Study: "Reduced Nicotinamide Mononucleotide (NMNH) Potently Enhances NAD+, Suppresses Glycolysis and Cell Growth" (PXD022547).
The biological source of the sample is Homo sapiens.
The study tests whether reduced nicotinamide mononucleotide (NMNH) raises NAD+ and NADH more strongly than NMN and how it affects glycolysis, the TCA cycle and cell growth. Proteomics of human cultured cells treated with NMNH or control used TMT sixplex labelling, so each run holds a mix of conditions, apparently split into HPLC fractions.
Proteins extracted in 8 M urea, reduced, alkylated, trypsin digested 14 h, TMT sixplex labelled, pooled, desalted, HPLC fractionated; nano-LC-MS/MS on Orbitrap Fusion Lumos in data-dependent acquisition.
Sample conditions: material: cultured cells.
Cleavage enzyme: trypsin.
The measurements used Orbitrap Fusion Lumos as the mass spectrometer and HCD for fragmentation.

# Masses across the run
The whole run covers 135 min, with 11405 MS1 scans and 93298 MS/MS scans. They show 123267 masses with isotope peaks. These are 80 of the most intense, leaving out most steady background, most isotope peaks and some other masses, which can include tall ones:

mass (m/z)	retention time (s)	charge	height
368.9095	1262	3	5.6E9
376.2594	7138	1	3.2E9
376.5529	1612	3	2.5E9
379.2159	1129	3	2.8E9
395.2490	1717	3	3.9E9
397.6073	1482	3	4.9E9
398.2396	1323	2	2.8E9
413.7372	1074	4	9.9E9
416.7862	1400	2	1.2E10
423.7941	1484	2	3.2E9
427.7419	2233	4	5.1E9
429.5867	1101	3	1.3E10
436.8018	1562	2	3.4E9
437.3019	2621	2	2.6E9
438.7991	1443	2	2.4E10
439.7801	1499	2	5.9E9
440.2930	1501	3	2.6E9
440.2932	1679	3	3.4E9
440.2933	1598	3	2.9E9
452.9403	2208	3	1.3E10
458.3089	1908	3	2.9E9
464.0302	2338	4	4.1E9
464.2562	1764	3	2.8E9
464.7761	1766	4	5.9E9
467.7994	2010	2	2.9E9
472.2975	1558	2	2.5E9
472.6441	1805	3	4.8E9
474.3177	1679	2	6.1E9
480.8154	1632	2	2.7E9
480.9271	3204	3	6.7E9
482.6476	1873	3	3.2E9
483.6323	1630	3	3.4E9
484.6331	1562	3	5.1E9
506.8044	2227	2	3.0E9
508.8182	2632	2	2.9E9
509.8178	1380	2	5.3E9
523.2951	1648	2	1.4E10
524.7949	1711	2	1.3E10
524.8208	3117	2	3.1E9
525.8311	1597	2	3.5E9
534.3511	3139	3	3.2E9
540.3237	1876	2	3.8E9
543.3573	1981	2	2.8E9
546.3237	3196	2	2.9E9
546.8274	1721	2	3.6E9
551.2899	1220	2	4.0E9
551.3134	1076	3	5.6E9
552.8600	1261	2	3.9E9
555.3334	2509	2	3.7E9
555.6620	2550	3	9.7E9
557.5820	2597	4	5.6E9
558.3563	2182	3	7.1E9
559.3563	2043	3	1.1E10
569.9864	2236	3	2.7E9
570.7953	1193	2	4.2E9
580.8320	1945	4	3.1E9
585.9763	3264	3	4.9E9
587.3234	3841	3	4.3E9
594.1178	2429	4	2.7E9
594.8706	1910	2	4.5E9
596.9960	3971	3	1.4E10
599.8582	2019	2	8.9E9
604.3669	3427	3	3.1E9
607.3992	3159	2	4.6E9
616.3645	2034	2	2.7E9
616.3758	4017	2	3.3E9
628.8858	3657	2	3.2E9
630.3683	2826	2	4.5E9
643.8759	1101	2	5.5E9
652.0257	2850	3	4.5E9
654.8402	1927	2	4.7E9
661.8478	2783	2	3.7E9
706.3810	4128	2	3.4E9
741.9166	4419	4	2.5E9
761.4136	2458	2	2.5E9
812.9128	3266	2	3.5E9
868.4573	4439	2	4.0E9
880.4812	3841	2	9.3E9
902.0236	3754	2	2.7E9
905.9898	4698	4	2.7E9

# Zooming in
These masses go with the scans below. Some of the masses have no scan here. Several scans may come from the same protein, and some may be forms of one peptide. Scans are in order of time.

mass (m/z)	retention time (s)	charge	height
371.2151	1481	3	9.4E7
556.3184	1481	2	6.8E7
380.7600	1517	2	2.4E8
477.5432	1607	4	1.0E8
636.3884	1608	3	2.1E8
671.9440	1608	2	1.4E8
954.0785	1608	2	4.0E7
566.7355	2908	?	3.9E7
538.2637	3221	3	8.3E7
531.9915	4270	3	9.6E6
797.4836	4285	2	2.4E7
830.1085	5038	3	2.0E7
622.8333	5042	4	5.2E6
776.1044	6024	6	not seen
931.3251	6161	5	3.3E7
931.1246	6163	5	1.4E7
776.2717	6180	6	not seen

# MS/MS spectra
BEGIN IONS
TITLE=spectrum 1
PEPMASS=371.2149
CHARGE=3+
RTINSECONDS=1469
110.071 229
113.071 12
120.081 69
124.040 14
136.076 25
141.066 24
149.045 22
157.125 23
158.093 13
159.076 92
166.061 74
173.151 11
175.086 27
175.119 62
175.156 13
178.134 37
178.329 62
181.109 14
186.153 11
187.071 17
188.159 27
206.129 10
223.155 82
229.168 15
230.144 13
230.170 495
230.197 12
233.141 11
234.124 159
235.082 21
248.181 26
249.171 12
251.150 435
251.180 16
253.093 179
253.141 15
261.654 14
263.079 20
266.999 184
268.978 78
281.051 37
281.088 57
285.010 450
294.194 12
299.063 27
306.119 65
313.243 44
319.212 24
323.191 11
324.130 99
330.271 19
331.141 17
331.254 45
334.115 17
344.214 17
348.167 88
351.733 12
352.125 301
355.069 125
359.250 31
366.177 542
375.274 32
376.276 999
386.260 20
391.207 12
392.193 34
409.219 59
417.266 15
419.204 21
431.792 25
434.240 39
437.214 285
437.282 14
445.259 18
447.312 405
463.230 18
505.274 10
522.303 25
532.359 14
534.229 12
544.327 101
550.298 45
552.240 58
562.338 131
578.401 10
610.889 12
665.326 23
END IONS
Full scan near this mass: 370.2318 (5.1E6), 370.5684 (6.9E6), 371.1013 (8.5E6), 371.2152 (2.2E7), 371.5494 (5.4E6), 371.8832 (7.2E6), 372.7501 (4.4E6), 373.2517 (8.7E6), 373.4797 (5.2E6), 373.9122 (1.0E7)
Interpreted peaks: [(376.276, "y1 +K[+229.1629]"), (447.312, "y2 +A"), (562.338, "y3 +D"), (251.150, "b2 +LH"), (366.177, "b3 +D"), (437.214, "b4 +A"), (550.298, "b5 +L"), (665.326, "b6 +D"), (359.250, "y1-NH3"), (544.327, "y3-H2O"), (233.141, "b2-H2O"), (348.167, "b3-H2O"), (419.204, "b4-H2O"), (223.155, "a2"), (409.219, "a4"), (522.303, "a5"), (159.076, "internal-DA-CO"), (187.071, "internal-DA"), (253.093, "internal-HD"), (324.130, "internal-HDA"), (110.071, "Imm-H"), (230.170, "intact tag")]
ID: LHDALDAK[+229.1629]
Confidence: 0.99
From: Fumarate hydratase, mitochondrial (FH, P07954)

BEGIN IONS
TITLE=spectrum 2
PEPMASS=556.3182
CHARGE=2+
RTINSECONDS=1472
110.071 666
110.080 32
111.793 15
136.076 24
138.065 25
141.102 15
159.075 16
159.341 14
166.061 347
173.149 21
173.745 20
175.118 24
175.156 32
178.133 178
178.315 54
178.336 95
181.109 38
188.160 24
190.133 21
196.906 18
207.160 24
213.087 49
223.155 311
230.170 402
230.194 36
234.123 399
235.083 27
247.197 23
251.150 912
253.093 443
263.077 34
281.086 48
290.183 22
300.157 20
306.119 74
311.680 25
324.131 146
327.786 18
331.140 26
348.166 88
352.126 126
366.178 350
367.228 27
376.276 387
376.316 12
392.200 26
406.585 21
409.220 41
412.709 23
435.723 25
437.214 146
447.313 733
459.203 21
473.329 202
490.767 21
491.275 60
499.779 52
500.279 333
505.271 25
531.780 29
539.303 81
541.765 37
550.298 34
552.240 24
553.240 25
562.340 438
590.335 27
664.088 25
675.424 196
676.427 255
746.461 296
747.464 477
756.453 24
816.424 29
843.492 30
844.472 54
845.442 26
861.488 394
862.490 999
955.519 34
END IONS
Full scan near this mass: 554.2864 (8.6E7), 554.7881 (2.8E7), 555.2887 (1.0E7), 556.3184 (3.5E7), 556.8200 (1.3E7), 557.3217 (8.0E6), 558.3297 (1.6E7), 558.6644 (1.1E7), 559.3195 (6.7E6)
Same neutral mass as scan 1, at another charge and at about the same time. Recurring here: scan 1's b2, b3, b4, b5, y1, y2 and y3.
Interpreted peaks: [(376.276, "y1 +K[+229.1629]"), (447.313, "y2 +A"), (562.340, "y3 +D"), (675.424, "y4 +L"), (746.461, "y5 +A"), (861.488, "y6 +D"), (499.779, "y7²⁺ +H"), (251.150, "b2 +LH"), (366.178, "b3 +D"), (437.214, "b4 +A"), (550.298, "b5 +L"), (490.767, "y7-H2O²⁺"), (348.166, "b3-H2O"), (223.155, "a2"), (409.220, "a4"), (253.093, "internal-HD"), (300.157, "internal-DAL"), (324.131, "internal-HDA"), (110.071, "Imm-H"), (230.170, "intact tag")]
ID: LHDALDAK[+229.1629]
Confidence: 0.99
From: Fumarate hydratase, mitochondrial (FH, P07954)

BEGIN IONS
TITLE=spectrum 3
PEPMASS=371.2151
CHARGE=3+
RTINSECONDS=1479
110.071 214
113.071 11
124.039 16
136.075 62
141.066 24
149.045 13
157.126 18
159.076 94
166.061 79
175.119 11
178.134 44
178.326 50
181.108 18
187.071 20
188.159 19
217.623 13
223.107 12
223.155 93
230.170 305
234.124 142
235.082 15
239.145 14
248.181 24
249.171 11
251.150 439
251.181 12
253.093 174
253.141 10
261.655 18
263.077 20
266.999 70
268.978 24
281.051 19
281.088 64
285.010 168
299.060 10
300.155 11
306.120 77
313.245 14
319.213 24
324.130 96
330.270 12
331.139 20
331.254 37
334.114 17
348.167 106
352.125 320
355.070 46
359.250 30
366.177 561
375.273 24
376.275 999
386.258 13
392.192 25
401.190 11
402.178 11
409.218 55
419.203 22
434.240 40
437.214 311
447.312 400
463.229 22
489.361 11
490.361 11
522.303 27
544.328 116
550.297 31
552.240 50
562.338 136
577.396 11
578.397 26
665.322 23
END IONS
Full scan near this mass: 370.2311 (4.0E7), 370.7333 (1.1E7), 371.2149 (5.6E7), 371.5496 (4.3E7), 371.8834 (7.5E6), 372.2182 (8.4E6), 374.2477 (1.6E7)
The same precursor as scan 1 and at about the same time. The peaks in common include scan 1's b2, b3, b4, b5, b6, y1, y2 and y3.
Interpreted peaks: [(376.275, "y1 +K[+229.1629]"), (447.312, "y2 +A"), (562.338, "y3 +D"), (251.150, "b2 +LH"), (366.177, "b3 +D"), (437.214, "b4 +A"), (550.297, "b5 +L"), (665.322, "b6 +D"), (359.250, "y1-NH3"), (544.328, "y3-H2O"), (348.167, "b3-H2O"), (419.203, "b4-H2O"), (223.155, "a2"), (409.218, "a4"), (522.303, "a5"), (159.076, "internal-DA-CO"), (187.071, "internal-DA"), (253.093, "internal-HD"), (300.155, "internal-DAL"), (324.130, "internal-HDA"), (110.071, "Imm-H"), (230.170, "intact tag")]
ID: LHDALDAK[+229.1629]
Confidence: 0.99
From: Fumarate hydratase, mitochondrial (FH, P07954)

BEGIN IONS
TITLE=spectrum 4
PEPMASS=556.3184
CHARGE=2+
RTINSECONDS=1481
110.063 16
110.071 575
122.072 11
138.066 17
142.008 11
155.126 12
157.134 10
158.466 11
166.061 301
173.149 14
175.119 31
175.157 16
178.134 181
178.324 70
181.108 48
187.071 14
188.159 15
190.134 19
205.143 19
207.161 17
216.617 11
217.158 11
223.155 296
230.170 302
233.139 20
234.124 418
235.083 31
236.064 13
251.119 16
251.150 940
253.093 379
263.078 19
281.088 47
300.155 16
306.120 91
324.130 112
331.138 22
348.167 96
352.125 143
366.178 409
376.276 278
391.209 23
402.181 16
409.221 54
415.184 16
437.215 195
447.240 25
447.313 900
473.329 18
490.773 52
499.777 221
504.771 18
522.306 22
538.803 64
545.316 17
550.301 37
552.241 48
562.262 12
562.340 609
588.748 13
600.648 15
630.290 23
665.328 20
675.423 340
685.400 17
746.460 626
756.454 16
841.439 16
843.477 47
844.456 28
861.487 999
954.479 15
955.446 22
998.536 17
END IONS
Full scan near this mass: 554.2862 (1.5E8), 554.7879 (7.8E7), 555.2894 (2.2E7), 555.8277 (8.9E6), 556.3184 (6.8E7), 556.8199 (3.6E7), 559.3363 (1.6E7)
Same precursor as scan 2 and at about the same time. Recurring here: that scan's b5, y1, y2, y3, y4, y5, y6 and y7²⁺.
Interpreted peaks: [(376.276, "y1 +K[+229.1629]"), (447.313, "y2 +A"), (562.340, "y3 +D"), (675.423, "y4 +L"), (746.460, "y5 +A"), (861.487, "y6 +D"), (499.777, "y7²⁺ +H"), (251.150, "b2 +LH"), (366.178, "b3 +D"), (437.215, "b4 +A"), (550.301, "b5 +L"), (665.328, "b6 +D"), (545.316, "y3-NH3"), (843.477, "y6-H2O"), (844.456, "y6-NH3"), (490.773, "y7-H2O²⁺"), (233.139, "b2-H2O"), (348.167, "b3-H2O"), (223.155, "a2"), (409.221, "a4"), (522.306, "a5"), (187.071, "internal-DA"), (253.093, "internal-HD"), (300.155, "internal-DAL"), (324.130, "internal-HDA"), (415.184, "internal-DALD"), (110.071, "Imm-H"), (230.170, "intact tag")]
ID: LHDALDAK[+229.1629]
Confidence: 0.99
From: Fumarate hydratase, mitochondrial (FH, P07954)

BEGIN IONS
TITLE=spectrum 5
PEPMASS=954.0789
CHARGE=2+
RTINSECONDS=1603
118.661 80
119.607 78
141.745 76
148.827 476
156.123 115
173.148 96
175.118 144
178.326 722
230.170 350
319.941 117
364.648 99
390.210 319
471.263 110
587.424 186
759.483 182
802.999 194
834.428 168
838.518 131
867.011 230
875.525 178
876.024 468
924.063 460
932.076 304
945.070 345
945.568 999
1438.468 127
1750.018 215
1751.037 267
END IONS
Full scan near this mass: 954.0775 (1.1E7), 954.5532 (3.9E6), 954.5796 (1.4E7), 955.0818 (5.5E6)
Interpreted peaks: [(175.118, "y1 +R"), (390.210, "y4 +SAG"), (834.428, "y8"), (587.424, "b1 +[+229.1629]-K[+229.1629]"), (759.483, "b7²⁺"), (802.999, "b8²⁺ +S"), (838.518, "b9²⁺ +A"), (867.011, "b10²⁺ +G"), (945.070, "precursor-H2O²⁺"), (945.568, "precursor-NH3²⁺"), (230.170, "intact tag")]
ID: [+229.1629]-K[+229.1629]K[+229.1629]ETITESAGR
Confidence: 0.99
From: Calcium load-activated calcium channel (TMCO1, Q9UM00)

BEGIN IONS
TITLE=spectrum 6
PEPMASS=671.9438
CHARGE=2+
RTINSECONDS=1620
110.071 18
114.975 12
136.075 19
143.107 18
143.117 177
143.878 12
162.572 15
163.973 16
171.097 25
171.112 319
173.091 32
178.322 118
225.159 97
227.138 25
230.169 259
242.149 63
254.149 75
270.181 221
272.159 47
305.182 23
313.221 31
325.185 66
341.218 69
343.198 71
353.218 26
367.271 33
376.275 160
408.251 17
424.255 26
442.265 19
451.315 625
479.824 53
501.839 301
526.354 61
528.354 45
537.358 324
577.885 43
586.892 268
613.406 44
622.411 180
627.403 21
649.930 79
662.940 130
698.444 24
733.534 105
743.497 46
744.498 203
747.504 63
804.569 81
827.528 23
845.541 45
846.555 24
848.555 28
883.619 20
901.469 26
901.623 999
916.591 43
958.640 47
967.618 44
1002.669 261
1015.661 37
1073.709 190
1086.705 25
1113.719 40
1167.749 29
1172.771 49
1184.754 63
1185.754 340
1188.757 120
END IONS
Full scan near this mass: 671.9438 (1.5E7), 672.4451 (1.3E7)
Interpreted peaks: none made
ID: not identified

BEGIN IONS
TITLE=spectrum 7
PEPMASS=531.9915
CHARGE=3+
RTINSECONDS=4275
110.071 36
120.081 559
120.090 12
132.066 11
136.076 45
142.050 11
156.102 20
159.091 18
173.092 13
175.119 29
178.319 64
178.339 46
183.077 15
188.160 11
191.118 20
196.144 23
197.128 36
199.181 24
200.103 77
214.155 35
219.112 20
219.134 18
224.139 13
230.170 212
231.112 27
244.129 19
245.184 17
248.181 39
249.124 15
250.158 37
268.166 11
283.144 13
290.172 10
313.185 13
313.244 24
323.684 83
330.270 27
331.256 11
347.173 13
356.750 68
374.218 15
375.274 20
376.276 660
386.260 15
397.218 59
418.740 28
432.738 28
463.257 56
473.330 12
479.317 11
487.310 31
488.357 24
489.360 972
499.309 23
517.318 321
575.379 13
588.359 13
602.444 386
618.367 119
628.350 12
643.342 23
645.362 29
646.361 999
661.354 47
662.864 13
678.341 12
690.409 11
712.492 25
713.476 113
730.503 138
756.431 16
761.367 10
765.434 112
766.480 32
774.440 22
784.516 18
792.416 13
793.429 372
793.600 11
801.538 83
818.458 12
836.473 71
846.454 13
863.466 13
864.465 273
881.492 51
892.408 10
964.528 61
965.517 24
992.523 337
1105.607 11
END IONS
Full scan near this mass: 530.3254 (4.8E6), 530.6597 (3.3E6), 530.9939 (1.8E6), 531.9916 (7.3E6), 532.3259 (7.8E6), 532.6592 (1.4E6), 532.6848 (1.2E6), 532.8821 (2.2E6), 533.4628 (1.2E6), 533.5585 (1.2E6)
Interpreted peaks: [(376.276, "y1 +K[+229.1629]"), (489.360, "y2 +I"), (245.184, "y2²⁺"), (602.444, "y3 +I"), (730.503, "y4 +Q"), (801.538, "y5 +A"), (517.318, "b2 +[+229.1629]-SK[+72.0211]"), (646.361, "b3 +E"), (323.684, "b3²⁺"), (793.429, "b4 +F"), (397.218, "b4²⁺"), (864.465, "b5 +A"), (432.738, "b5²⁺"), (992.523, "b6 +Q"), (1105.607, "b7 +I"), (712.492, "y4-H2O"), (713.476, "y4-NH3"), (784.516, "y5-NH3"), (499.309, "b2-H2O"), (250.158, "b2-H2O²⁺"), (628.350, "b3-H2O"), (846.454, "b5-H2O"), (618.367, "a3"), (765.434, "a4"), (836.473, "a5"), (964.528, "a6"), (191.118, "internal-FA-CO"), (200.103, "internal-AQ"), (219.112, "internal-FA"), (313.185, "internal-AQI"), (347.173, "internal-FAQ"), (120.081, "Imm-F"), (230.170, "intact tag")]
ID: [+229.1629]-SK[+72.0211]EFAQIIK[+229.1629]
Confidence: 0.75
From: Fumarate hydratase, mitochondrial (FH, P07954), if the peptide is right

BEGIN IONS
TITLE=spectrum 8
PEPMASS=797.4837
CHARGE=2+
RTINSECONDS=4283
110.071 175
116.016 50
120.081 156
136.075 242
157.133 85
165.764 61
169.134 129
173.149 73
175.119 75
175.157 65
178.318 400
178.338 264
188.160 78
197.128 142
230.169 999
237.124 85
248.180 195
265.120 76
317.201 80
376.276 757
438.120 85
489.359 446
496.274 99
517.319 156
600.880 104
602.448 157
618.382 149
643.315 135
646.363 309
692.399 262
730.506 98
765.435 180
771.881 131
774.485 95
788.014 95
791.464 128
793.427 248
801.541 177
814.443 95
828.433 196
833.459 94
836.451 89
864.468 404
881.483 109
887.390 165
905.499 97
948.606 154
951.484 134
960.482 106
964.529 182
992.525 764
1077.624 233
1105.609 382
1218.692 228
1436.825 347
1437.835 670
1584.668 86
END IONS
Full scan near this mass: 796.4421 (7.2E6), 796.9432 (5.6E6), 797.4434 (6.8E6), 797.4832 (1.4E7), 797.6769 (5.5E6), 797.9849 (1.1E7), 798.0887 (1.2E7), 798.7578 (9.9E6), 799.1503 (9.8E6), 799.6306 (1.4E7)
Interpreted peaks: [(376.276, "y1 +K[+229.1629]"), (489.359, "y2 +I"), (602.448, "y3 +I"), (730.506, "y4 +Q"), (801.541, "y5 +A"), (948.606, "y6 +F"), (317.201, "b1 +[+229.1629]-S"), (517.319, "b2 +K[+72.0211]"), (646.363, "b3 +E"), (793.427, "b4 +F"), (864.468, "b5 +A"), (992.525, "b6 +Q"), (1105.609, "b7 +I"), (1218.692, "b8 +I"), (765.435, "a4"), (964.529, "a6"), (120.081, "Imm-F"), (230.169, "intact tag")]
ID: [+229.1629]-SK[+72.0211]EFAQIIK[+229.1629]
Confidence: 0.75
From: Fumarate hydratase, mitochondrial (FH, P07954), if the peptide is right

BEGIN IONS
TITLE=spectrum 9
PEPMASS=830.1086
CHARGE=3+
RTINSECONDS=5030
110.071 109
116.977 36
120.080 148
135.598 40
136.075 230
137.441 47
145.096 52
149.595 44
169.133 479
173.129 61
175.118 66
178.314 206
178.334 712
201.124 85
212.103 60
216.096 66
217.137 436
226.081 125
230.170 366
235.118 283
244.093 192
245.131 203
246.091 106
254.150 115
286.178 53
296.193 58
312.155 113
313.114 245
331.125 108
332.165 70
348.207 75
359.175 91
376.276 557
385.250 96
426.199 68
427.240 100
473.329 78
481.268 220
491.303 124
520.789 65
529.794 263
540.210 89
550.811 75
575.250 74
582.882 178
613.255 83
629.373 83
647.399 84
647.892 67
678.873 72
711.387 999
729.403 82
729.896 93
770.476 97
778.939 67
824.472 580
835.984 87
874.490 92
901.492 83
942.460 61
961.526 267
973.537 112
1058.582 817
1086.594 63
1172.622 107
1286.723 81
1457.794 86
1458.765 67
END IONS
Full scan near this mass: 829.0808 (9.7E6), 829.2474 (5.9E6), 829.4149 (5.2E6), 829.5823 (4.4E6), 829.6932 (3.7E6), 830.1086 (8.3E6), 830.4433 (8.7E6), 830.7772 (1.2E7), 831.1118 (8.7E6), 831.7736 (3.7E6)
Interpreted peaks: [(376.276, "y1 +K[+229.1629]"), (491.303, "y2 +D"), (711.387, "y4 +GY"), (824.472, "y5 +I"), (961.526, "y6 +H"), (481.268, "y6²⁺"), (1058.582, "y7 +P"), (529.794, "y7²⁺"), (1172.622, "y8 +N"), (678.873, "y10²⁺ +AL"), (1457.794, "y11 +T"), (729.403, "y11²⁺"), (778.939, "y12²⁺ +V"), (245.131, "b2 +LM"), (359.175, "b3 +N"), (575.250, "b5 +ES"), (520.789, "y7-H2O²⁺"), (217.137, "a2"), (173.129, "internal-SL-CO"), (201.124, "internal-SL"), (212.103, "internal-NP"), (216.096, "internal-NE-CO"), (226.081, "internal-NE-H2O"), (235.118, "internal-PH"), (244.093, "internal-NE"), (246.091, "internal-MN"), (286.178, "internal-TAL"), (313.114, "internal-NES-H2O"), (331.125, "internal-NES"), (332.165, "internal-SLM"), (110.071, "Imm-H"), (136.075, "Imm-Y"), (230.170, "intact tag")]
ID: LMNESLMLVTALNPHIGYDK[+229.1629]
Confidence: 0.99
From: Fumarate hydratase, mitochondrial (FH, P07954)

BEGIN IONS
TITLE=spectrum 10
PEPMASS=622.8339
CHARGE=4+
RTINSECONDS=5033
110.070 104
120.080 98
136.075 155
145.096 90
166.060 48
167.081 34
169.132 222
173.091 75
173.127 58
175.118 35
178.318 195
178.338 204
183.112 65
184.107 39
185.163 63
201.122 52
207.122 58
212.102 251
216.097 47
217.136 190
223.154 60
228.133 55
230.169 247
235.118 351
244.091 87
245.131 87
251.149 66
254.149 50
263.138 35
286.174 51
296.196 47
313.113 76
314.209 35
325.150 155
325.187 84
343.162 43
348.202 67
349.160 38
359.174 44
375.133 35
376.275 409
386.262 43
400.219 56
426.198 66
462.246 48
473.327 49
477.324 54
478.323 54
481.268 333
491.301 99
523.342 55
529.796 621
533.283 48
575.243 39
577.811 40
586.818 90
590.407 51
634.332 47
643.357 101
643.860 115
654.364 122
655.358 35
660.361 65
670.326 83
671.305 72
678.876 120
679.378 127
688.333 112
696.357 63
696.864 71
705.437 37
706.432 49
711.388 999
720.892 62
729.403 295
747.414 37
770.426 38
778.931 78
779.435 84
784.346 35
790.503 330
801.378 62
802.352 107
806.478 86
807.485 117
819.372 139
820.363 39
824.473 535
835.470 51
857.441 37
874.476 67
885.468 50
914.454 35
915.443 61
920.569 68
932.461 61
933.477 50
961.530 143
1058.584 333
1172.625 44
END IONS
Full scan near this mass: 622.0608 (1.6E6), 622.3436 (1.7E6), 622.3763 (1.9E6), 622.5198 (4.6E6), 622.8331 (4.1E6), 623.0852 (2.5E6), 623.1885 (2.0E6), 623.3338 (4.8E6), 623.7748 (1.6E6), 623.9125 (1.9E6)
Same neutral mass as scan 9, at another charge and at about the same time. Shared peaks include that scan's y6, y6²⁺, y7, y7²⁺, y8, y10²⁺, y11²⁺ and y12²⁺.
Interpreted peaks: [(376.275, "y1 +K[+229.1629]"), (491.301, "y2 +D"), (654.364, "y3 +Y"), (711.388, "y4 +G"), (824.473, "y5 +I"), (961.530, "y6 +H"), (481.268, "y6²⁺"), (1058.584, "y7 +P"), (529.796, "y7²⁺"), (1172.625, "y8 +N"), (586.818, "y8²⁺"), (643.357, "y9²⁺ +L"), (678.876, "y10²⁺ +A"), (729.403, "y11²⁺ +T"), (778.931, "y12²⁺ +V"), (835.470, "y13²⁺ +L"), (245.131, "b2 +LM"), (359.174, "b3 +N"), (575.243, "b5 +ES"), (688.333, "b6 +L"), (819.372, "b7 +M"), (932.461, "b8 +L"), (577.811, "y8-H2O²⁺"), (720.892, "y11-NH3²⁺"), (770.426, "y12-NH3²⁺"), (670.326, "b6-H2O"), (671.305, "b6-NH3"), (802.352, "b7-NH3"), (914.454, "b8-H2O"), (217.136, "a2"), (145.096, "internal-TA-CO"), (173.091, "internal-TA"), (173.127, "internal-SL-CO"), (183.112, "internal-SL-H2O"), (184.107, "internal-NP-CO"), (201.122, "internal-SL"), (207.122, "internal-PH-CO"), (212.102, "internal-NP"), (216.097, "internal-NE-CO"), (223.154, "internal-HI-CO"), (228.133, "internal-LN"), (235.118, "internal-PH"), (244.091, "internal-NE"), (251.149, "internal-HI"), (286.174, "internal-TAL"), (296.196, "internal-LVT-H2O"), (314.209, "internal-LVT"), (325.187, "internal-LNP"), (348.202, "internal-PHI"), (349.160, "internal-NPH"), (375.133, "internal-MNE"), (400.219, "internal-TALN"), (462.246, "internal-LNPH"), (110.070, "Imm-H"), (136.075, "Imm-Y"), (230.169, "intact tag"), (643.860, "y9²⁺+i"), (679.378, "y10²⁺+i"), (779.435, "y12²⁺+i")]
ID: LMNESLMLVTALNPHIGYDK[+229.1629]
Confidence: 0.99
From: Fumarate hydratase, mitochondrial (FH, P07954)

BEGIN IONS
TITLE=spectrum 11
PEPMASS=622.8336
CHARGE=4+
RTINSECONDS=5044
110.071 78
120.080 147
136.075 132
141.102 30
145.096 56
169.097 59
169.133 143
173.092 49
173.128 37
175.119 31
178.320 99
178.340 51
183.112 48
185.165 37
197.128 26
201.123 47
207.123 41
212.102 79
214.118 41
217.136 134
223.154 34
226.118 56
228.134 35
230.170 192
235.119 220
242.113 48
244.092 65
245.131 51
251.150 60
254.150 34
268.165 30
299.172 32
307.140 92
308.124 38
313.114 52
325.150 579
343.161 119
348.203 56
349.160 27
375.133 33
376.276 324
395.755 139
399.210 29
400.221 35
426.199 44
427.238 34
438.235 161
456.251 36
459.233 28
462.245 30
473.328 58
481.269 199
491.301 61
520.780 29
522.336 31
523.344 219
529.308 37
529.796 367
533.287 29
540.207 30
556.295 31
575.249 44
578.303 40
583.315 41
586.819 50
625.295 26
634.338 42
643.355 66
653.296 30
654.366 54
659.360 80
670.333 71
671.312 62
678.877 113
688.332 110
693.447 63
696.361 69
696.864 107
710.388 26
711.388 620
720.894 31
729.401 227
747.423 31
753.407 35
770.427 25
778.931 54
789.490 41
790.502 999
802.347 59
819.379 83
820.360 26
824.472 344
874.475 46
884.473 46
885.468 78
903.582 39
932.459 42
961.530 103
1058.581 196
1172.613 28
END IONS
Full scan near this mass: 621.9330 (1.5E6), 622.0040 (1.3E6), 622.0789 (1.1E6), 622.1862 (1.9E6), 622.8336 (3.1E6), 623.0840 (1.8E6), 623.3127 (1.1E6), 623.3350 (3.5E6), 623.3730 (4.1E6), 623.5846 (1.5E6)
The same precursor as scan 10 and at about the same time. The peaks in common include that scan's y6²⁺, y7, y7²⁺, y8²⁺, y9²⁺, y10²⁺, y11²⁺ and y12²⁺.
Interpreted peaks: [(376.276, "y1 +K[+229.1629]"), (491.301, "y2 +D"), (654.366, "y3 +Y"), (711.388, "y4 +G"), (824.472, "y5 +I"), (961.530, "y6 +H"), (481.269, "y6²⁺"), (1058.581, "y7 +P"), (529.796, "y7²⁺"), (586.819, "y8²⁺ +N"), (643.355, "y9²⁺ +L"), (678.877, "y10²⁺ +A"), (729.401, "y11²⁺ +T"), (778.931, "y12²⁺ +V"), (245.131, "b2 +LM"), (575.249, "b5 +NES"), (688.332, "b6 +L"), (819.379, "b7 +M"), (932.459, "b8 +L"), (578.303, "y8-NH3²⁺"), (720.894, "y11-NH3²⁺"), (770.427, "y12-NH3²⁺"), (671.312, "b6-NH3"), (802.347, "b7-NH3"), (217.136, "a2"), (145.096, "internal-TA-CO"), (173.092, "internal-TA"), (173.128, "internal-SL-CO"), (183.112, "internal-SL-H2O"), (201.123, "internal-SL"), (207.123, "internal-PH-CO"), (212.102, "internal-NP"), (223.154, "internal-HI-CO"), (228.134, "internal-LN"), (235.119, "internal-PH"), (244.092, "internal-NE"), (251.150, "internal-HI"), (299.172, "internal-ALN"), (348.203, "internal-PHI"), (349.160, "internal-NPH"), (375.133, "internal-MNE"), (400.221, "internal-TALN"), (462.245, "internal-LNPH"), (110.071, "Imm-H"), (136.075, "Imm-Y"), (230.170, "intact tag")]
ID: LMNESLMLVTALNPHIGYDK[+229.1629]
Confidence: 0.99
From: Fumarate hydratase, mitochondrial (FH, P07954)

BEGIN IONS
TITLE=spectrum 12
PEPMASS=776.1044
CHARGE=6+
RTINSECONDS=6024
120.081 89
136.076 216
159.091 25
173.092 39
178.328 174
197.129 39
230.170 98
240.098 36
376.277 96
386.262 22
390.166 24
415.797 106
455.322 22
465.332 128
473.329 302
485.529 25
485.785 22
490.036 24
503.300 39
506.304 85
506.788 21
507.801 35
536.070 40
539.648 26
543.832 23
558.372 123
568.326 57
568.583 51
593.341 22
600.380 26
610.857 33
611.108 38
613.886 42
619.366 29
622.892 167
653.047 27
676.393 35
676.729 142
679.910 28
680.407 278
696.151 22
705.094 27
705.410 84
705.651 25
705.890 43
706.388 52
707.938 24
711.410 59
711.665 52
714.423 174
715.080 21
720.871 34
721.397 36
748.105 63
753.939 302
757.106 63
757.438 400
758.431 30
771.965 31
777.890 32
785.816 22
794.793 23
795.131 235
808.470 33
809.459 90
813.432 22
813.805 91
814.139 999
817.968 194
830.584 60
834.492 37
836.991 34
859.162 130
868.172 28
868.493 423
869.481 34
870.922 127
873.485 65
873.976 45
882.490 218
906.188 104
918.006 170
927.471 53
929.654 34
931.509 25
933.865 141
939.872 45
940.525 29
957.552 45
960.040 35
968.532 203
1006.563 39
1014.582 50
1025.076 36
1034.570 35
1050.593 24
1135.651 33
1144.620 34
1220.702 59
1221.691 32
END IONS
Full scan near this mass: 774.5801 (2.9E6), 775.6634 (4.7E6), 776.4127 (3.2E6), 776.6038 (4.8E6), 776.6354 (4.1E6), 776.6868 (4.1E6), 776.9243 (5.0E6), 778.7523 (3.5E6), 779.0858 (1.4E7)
Interpreted peaks: [(376.277, "y1 +K[+229.1629]"), (473.329, "y2 +P"), (830.584, "y3 +K[+229.1629]"), (415.797, "y3²⁺"), (929.654, "y4 +V"), (465.332, "y4²⁺"), (558.372, "y5²⁺ +W"), (622.892, "y6²⁺ +E"), (680.407, "y7²⁺ +D"), (753.939, "y8²⁺ +F"), (817.968, "y9²⁺ +Q"), (882.490, "y10²⁺ +E"), (918.006, "y11²⁺ +A"), (968.532, "y12²⁺ +T"), (1025.076, "y13²⁺ +L"), (506.304, "b5²⁺"), (619.366, "b11³⁺"), (653.047, "b12³⁺ +T"), (1014.582, "b13²⁺ +A"), (676.729, "b13³⁺"), (714.423, "b14³⁺ +I"), (1135.651, "b15²⁺ +E"), (757.438, "b15³⁺"), (795.131, "b16³⁺ +L"), (1220.702, "b17²⁺ +G"), (814.139, "b17³⁺"), (868.493, "b18³⁺ +Y"), (906.188, "b19³⁺ +L"), (939.872, "b20³⁺ +T"), (1006.563, "b22³⁺ +AE"), (613.886, "y6-H2O²⁺"), (809.459, "y9-NH3²⁺"), (873.485, "y10-H2O²⁺"), (873.976, "y10-NH3²⁺"), (676.393, "b9-H2O²⁺"), (173.092, "internal-TA"), (120.081, "Imm-F"), (136.076, "Imm-Y"), (159.091, "Imm-W"), (230.170, "intact tag")]
ID: [+229.1629]-TAHK[+229.1629]N[+0.9840]GSTLK[+229.1629]ETAIELGYLTAEQFDEWVK[+229.1629]PK[+229.1629]
Confidence: 0.95
From: Fumarate hydratase, mitochondrial (FH, P07954)

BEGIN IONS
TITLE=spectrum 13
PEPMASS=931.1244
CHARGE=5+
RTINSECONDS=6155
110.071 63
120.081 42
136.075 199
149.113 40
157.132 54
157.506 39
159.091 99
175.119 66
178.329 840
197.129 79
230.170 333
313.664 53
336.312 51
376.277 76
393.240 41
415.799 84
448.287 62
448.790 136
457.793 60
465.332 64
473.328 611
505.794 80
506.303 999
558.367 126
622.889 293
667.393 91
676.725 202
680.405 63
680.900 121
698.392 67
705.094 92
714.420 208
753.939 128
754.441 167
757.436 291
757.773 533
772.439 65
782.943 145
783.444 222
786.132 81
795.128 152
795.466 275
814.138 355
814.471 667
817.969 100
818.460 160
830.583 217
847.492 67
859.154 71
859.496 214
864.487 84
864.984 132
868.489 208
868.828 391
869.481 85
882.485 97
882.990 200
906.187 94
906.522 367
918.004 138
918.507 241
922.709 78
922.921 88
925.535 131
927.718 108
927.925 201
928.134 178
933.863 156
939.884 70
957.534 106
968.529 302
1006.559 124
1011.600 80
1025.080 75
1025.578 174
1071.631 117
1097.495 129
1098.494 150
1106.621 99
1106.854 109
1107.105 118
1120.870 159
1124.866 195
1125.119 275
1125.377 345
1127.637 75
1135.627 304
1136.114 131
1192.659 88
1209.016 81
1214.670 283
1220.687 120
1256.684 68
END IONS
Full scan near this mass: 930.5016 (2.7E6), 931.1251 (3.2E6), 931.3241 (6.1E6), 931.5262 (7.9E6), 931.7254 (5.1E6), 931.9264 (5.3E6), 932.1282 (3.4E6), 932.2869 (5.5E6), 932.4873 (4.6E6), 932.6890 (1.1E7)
Same neutral mass as scan 12, in a different charge state, but 2 min later. The peaks in common include scan 12's y6²⁺, y7²⁺, y8²⁺, y9²⁺, y10²⁺, y11²⁺, y12²⁺ and y13²⁺.
Interpreted peaks: [(376.277, "y1 +K[+229.1629]"), (473.328, "y2 +P"), (830.583, "y3 +K[+229.1629]"), (415.799, "y3²⁺"), (465.332, "y4²⁺ +V"), (558.367, "y5²⁺ +W"), (622.889, "y6²⁺ +E"), (680.405, "y7²⁺ +D"), (753.939, "y8²⁺ +F"), (817.969, "y9²⁺ +Q"), (882.485, "y10²⁺ +E"), (918.004, "y11²⁺ +A"), (968.529, "y12²⁺ +T"), (1025.080, "y13²⁺ +L"), (1106.621, "y14²⁺ +Y"), (448.790, "b4²⁺"), (1011.600, "b5 +N[+0.9840]"), (506.303, "b5²⁺"), (1256.684, "b8 +GST"), (676.725, "b13³⁺"), (714.420, "b14³⁺ +I"), (757.436, "b15³⁺ +E"), (795.128, "b16³⁺ +L"), (1220.687, "b17²⁺ +G"), (814.138, "b17³⁺"), (868.489, "b18³⁺ +Y"), (906.187, "b19³⁺ +L"), (939.884, "b20³⁺ +T"), (1006.559, "b22³⁺ +AE"), (927.718, "precursor-NH3⁵⁺"), (110.071, "Imm-H"), (120.081, "Imm-F"), (136.075, "Imm-Y"), (159.091, "Imm-W"), (230.170, "intact tag"), (754.441, "y8²⁺+i"), (757.773, "b15³⁺+i"), (795.466, "b16³⁺+i"), (814.471, "b17³⁺+i"), (868.828, "b18³⁺+i"), (882.990, "y10²⁺+i"), (918.507, "y11²⁺+i"), (927.925, "precursor-NH3⁵⁺+i"), (928.134, "precursor-NH3⁵⁺+2i"), (1025.578, "y13²⁺+i")]
ID: [+229.1629]-TAHK[+229.1629]N[+0.9840]GSTLK[+229.1629]ETAIELGYLTAEQFDEWVK[+229.1629]PK[+229.1629]
Confidence: 0.99
From: Fumarate hydratase, mitochondrial (FH, P07954)

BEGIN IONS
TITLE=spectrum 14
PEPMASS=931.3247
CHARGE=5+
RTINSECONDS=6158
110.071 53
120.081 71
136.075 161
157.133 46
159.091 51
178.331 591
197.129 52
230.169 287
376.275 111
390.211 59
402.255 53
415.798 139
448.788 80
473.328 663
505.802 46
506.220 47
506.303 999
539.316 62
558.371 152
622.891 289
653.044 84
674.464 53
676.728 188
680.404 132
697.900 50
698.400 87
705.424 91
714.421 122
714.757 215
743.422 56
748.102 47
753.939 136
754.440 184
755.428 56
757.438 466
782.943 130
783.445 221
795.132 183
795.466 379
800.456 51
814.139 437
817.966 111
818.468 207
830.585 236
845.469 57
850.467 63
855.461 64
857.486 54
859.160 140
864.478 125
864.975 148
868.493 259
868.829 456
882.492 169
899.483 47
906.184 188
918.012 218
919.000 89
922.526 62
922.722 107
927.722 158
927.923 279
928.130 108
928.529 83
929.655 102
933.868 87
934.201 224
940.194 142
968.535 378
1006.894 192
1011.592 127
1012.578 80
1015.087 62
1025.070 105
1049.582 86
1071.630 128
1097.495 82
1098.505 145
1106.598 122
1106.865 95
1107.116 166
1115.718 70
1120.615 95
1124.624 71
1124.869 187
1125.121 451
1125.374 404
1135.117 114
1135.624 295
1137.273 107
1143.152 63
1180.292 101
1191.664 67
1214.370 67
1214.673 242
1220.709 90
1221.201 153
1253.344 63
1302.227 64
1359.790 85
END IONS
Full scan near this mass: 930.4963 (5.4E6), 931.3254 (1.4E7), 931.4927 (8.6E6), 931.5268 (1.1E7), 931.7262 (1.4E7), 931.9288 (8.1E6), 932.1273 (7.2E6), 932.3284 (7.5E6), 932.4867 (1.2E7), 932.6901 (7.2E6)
Interpreted peaks: [(376.275, "y1 +K[+229.1629]"), (473.328, "y2 +P"), (830.585, "y3 +K[+229.1629]"), (415.798, "y3²⁺"), (929.655, "y4 +V"), (1115.718, "y5 +W"), (558.371, "y5²⁺"), (622.891, "y6²⁺ +E"), (1359.790, "y7 +D"), (680.404, "y7²⁺"), (753.939, "y8²⁺ +F"), (817.966, "y9²⁺ +Q"), (882.492, "y10²⁺ +E"), (918.012, "y11²⁺ +A"), (968.535, "y12²⁺ +T"), (1025.070, "y13²⁺ +L"), (1106.598, "y14²⁺ +Y"), (1135.117, "y15²⁺ +G"), (1191.664, "y16²⁺ +L"), (402.255, "b2 +[+229.1629]-TA"), (539.316, "b3 +H"), (448.788, "b4²⁺ +K[+229.1629]"), (1011.592, "b5 +N[+0.9840]"), (506.303, "b5²⁺"), (928.529, "b11²⁺"), (653.044, "b12³⁺ +T"), (676.728, "b13³⁺ +A"), (714.421, "b14³⁺ +I"), (757.438, "b15³⁺ +E"), (795.132, "b16³⁺ +L"), (1220.709, "b17²⁺ +G"), (814.139, "b17³⁺"), (1302.227, "b18²⁺ +Y"), (868.493, "b18³⁺"), (906.184, "b19³⁺ +L"), (927.722, "precursor-NH3⁵⁺"), (110.071, "Imm-H"), (120.081, "Imm-F"), (136.075, "Imm-Y"), (159.091, "Imm-W"), (230.169, "intact tag"), (714.757, "b14³⁺+i"), (754.440, "y8²⁺+i"), (795.466, "b16³⁺+i"), (818.468, "y9²⁺+i"), (868.829, "b18³⁺+i"), (927.923, "precursor-NH3⁵⁺+i"), (928.130, "precursor-NH3⁵⁺+2i"), (1135.624, "y15²⁺+i"), (1221.201, "b17²⁺+i")]
ID: [+229.1629]-TAHK[+229.1629]N[+0.9840]GSTLK[+229.1629]ETAIELGYLTAEQFDEWVK[+229.1629]PK[+229.1629] as its M+1 isotope
Confidence: 0.90
From: Fumarate hydratase, mitochondrial (FH, P07954)

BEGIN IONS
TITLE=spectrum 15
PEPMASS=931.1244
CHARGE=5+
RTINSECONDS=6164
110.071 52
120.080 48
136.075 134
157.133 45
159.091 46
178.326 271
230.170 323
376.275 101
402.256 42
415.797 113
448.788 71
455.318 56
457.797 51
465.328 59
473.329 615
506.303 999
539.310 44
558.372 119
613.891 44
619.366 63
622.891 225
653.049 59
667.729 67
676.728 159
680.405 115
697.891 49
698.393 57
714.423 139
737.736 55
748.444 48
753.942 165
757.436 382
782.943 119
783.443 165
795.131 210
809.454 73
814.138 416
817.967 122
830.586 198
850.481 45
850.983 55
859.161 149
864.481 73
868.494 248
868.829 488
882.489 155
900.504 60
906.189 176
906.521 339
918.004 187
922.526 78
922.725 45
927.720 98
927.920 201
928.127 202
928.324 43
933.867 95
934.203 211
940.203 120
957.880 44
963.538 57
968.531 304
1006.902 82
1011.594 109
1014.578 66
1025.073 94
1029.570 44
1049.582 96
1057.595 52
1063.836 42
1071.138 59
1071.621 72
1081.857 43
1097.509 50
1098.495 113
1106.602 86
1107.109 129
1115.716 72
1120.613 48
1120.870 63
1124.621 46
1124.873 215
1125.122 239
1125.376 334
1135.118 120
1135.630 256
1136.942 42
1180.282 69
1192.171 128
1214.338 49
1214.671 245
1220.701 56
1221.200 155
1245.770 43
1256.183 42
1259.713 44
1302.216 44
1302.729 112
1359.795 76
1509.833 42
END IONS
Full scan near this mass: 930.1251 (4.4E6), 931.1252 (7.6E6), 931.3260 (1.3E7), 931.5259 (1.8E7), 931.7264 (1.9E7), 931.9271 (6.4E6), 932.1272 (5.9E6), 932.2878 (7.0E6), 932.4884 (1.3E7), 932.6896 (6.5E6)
The same precursor as scan 13 and at about the same time. The peaks in common include that scan's y7²⁺, y8²⁺, y9²⁺, y10²⁺, y11²⁺, y12²⁺, y13²⁺ and y14²⁺.
Interpreted peaks: [(376.275, "y1 +K[+229.1629]"), (473.329, "y2 +P"), (830.586, "y3 +K[+229.1629]"), (415.797, "y3²⁺"), (465.328, "y4²⁺ +V"), (558.372, "y5²⁺ +W"), (622.891, "y6²⁺ +E"), (1359.795, "y7 +D"), (680.405, "y7²⁺"), (753.942, "y8²⁺ +F"), (817.967, "y9²⁺ +Q"), (882.489, "y10²⁺ +E"), (918.004, "y11²⁺ +A"), (968.531, "y12²⁺ +T"), (1025.073, "y13²⁺ +L"), (1106.602, "y14²⁺ +Y"), (1135.118, "y15²⁺ +G"), (1256.183, "y17²⁺ +EL"), (1214.338, "y26³⁺"), (402.256, "b2 +[+229.1629]-TA"), (539.310, "b3 +H"), (448.788, "b4²⁺ +K[+229.1629]"), (1011.594, "b5 +N[+0.9840]"), (506.303, "b5²⁺"), (619.366, "b11³⁺"), (653.049, "b12³⁺ +T"), (1014.578, "b13²⁺ +A"), (676.728, "b13³⁺"), (1071.138, "b14²⁺ +I"), (714.423, "b14³⁺"), (757.436, "b15³⁺ +E"), (795.131, "b16³⁺ +L"), (1220.701, "b17²⁺ +G"), (814.138, "b17³⁺"), (868.494, "b18³⁺ +Y"), (906.189, "b19³⁺ +L"), (963.538, "b21³⁺ +TA"), (455.318, "y2-H2O"), (613.891, "y6-H2O²⁺"), (809.454, "y9-NH3²⁺"), (927.720, "precursor-NH3⁵⁺"), (110.071, "Imm-H"), (120.080, "Imm-F"), (136.075, "Imm-Y"), (159.091, "Imm-W"), (230.170, "intact tag"), (868.829, "b18³⁺+i"), (906.521, "b19³⁺+i"), (927.920, "precursor-NH3⁵⁺+i"), (928.127, "precursor-NH3⁵⁺+2i"), (928.324, "precursor-NH3⁵⁺+3i"), (1107.109, "y14²⁺+i"), (1221.200, "b17²⁺+i")]
ID: [+229.1629]-TAHK[+229.1629]N[+0.9840]GSTLK[+229.1629]ETAIELGYLTAEQFDEWVK[+229.1629]PK[+229.1629]
Confidence: 0.99
From: Fumarate hydratase, mitochondrial (FH, P07954)

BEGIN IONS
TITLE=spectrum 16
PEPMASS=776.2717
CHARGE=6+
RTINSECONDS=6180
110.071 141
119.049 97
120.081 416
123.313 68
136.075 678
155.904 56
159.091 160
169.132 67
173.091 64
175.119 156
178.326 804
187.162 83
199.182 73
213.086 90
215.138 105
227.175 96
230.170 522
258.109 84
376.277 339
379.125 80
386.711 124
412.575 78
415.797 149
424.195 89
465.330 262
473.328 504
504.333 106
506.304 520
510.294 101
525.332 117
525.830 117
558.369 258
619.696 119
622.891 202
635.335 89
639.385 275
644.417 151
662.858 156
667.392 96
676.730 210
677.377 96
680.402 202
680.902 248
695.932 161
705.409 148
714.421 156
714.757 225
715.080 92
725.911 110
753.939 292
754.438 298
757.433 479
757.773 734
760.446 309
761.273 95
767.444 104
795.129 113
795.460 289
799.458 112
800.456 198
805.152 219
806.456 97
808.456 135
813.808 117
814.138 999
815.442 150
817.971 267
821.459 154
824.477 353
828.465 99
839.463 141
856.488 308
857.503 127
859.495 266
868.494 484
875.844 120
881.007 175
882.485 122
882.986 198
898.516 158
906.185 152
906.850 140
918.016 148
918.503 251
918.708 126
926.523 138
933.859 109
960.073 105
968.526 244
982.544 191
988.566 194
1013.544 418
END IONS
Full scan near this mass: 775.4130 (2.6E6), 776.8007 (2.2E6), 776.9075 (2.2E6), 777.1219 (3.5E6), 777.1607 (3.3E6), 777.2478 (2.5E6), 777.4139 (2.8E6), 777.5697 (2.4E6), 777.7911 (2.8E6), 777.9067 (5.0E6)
Interpreted peaks: [(376.277, "y1 +K[+229.1629]"), (473.328, "y2 +P"), (415.797, "y3²⁺ +K[+229.1629]"), (465.330, "y4²⁺ +V"), (558.369, "y5²⁺ +W"), (622.891, "y6²⁺ +E"), (680.402, "y7²⁺ +D"), (753.939, "y8²⁺ +F"), (817.971, "y9²⁺ +Q"), (882.485, "y10²⁺ +E"), (918.016, "y11²⁺ +A"), (968.526, "y12²⁺ +T"), (506.304, "b5²⁺"), (676.730, "b13³⁺"), (714.421, "b14³⁺ +I"), (757.433, "b15³⁺ +E"), (795.129, "b16³⁺ +L"), (814.138, "b17³⁺ +G"), (868.494, "b18³⁺ +Y"), (906.185, "b19³⁺ +L"), (110.071, "Imm-H"), (120.081, "Imm-F"), (136.075, "Imm-Y"), (159.091, "Imm-W"), (230.170, "intact tag"), (680.902, "y7²⁺+i"), (714.757, "b14³⁺+i"), (754.438, "y8²⁺+i"), (757.773, "b15³⁺+i"), (795.460, "b16³⁺+i"), (882.986, "y10²⁺+i")]
ID: [+229.1629]-TAHK[+229.1629]N[+0.9840]GSTLK[+229.1629]ETAIELGYLTAEQFDEWVK[+229.1629]PK[+229.1629] as its M+1 isotope
Confidence: 0.90
From: Fumarate hydratase, mitochondrial (FH, P07954)

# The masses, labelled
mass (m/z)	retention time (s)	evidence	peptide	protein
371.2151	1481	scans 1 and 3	LHDALDAK[+229.1629]	FH
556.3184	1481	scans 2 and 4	LHDALDAK[+229.1629]	FH
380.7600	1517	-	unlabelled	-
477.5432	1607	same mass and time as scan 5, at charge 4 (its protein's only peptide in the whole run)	[+229.1629]-K[+229.1629]K[+229.1629]ETITESAGR	TMCO1 (rests on one peptide)
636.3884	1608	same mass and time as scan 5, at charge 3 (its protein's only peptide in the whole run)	[+229.1629]-K[+229.1629]K[+229.1629]ETITESAGR	TMCO1 (rests on one peptide)
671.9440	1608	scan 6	unlabelled	-
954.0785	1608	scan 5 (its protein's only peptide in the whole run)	[+229.1629]-K[+229.1629]K[+229.1629]ETITESAGR	TMCO1 (rests on one peptide)
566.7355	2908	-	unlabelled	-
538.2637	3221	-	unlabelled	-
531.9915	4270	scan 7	[+229.1629]-SK[+72.0211]EFAQIIK[+229.1629] (uncertain)	FH, if the peptide is right
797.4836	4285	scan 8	[+229.1629]-SK[+72.0211]EFAQIIK[+229.1629] (uncertain)	FH, if the peptide is right
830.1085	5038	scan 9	LMNESLMLVTALNPHIGYDK[+229.1629]	FH
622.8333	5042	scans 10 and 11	LMNESLMLVTALNPHIGYDK[+229.1629]	FH
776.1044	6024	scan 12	[+229.1629]-TAHK[+229.1629]N[+0.9840]GSTLK[+229.1629]ETAIELGYLTAEQFDEWVK[+229.1629]PK[+229.1629]	FH
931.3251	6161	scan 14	[+229.1629]-TAHK[+229.1629]N[+0.9840]GSTLK[+229.1629]ETAIELGYLTAEQFDEWVK[+229.1629]PK[+229.1629] as its M+1 isotope	FH
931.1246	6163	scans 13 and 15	[+229.1629]-TAHK[+229.1629]N[+0.9840]GSTLK[+229.1629]ETAIELGYLTAEQFDEWVK[+229.1629]PK[+229.1629]	FH
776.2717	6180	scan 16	[+229.1629]-TAHK[+229.1629]N[+0.9840]GSTLK[+229.1629]ETAIELGYLTAEQFDEWVK[+229.1629]PK[+229.1629] as its M+1 isotope	FH

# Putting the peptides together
- Scans 1, 2, 3, 4, 9, 10, 11, 12, 13, 14, 15 and 16: 3 peptides of Fumarate hydratase, mitochondrial (FH, P07954). These scans cover residues 214-221, 448-467 and 474-504 of its 510 residues. Scans 7 and 8 may belong here too.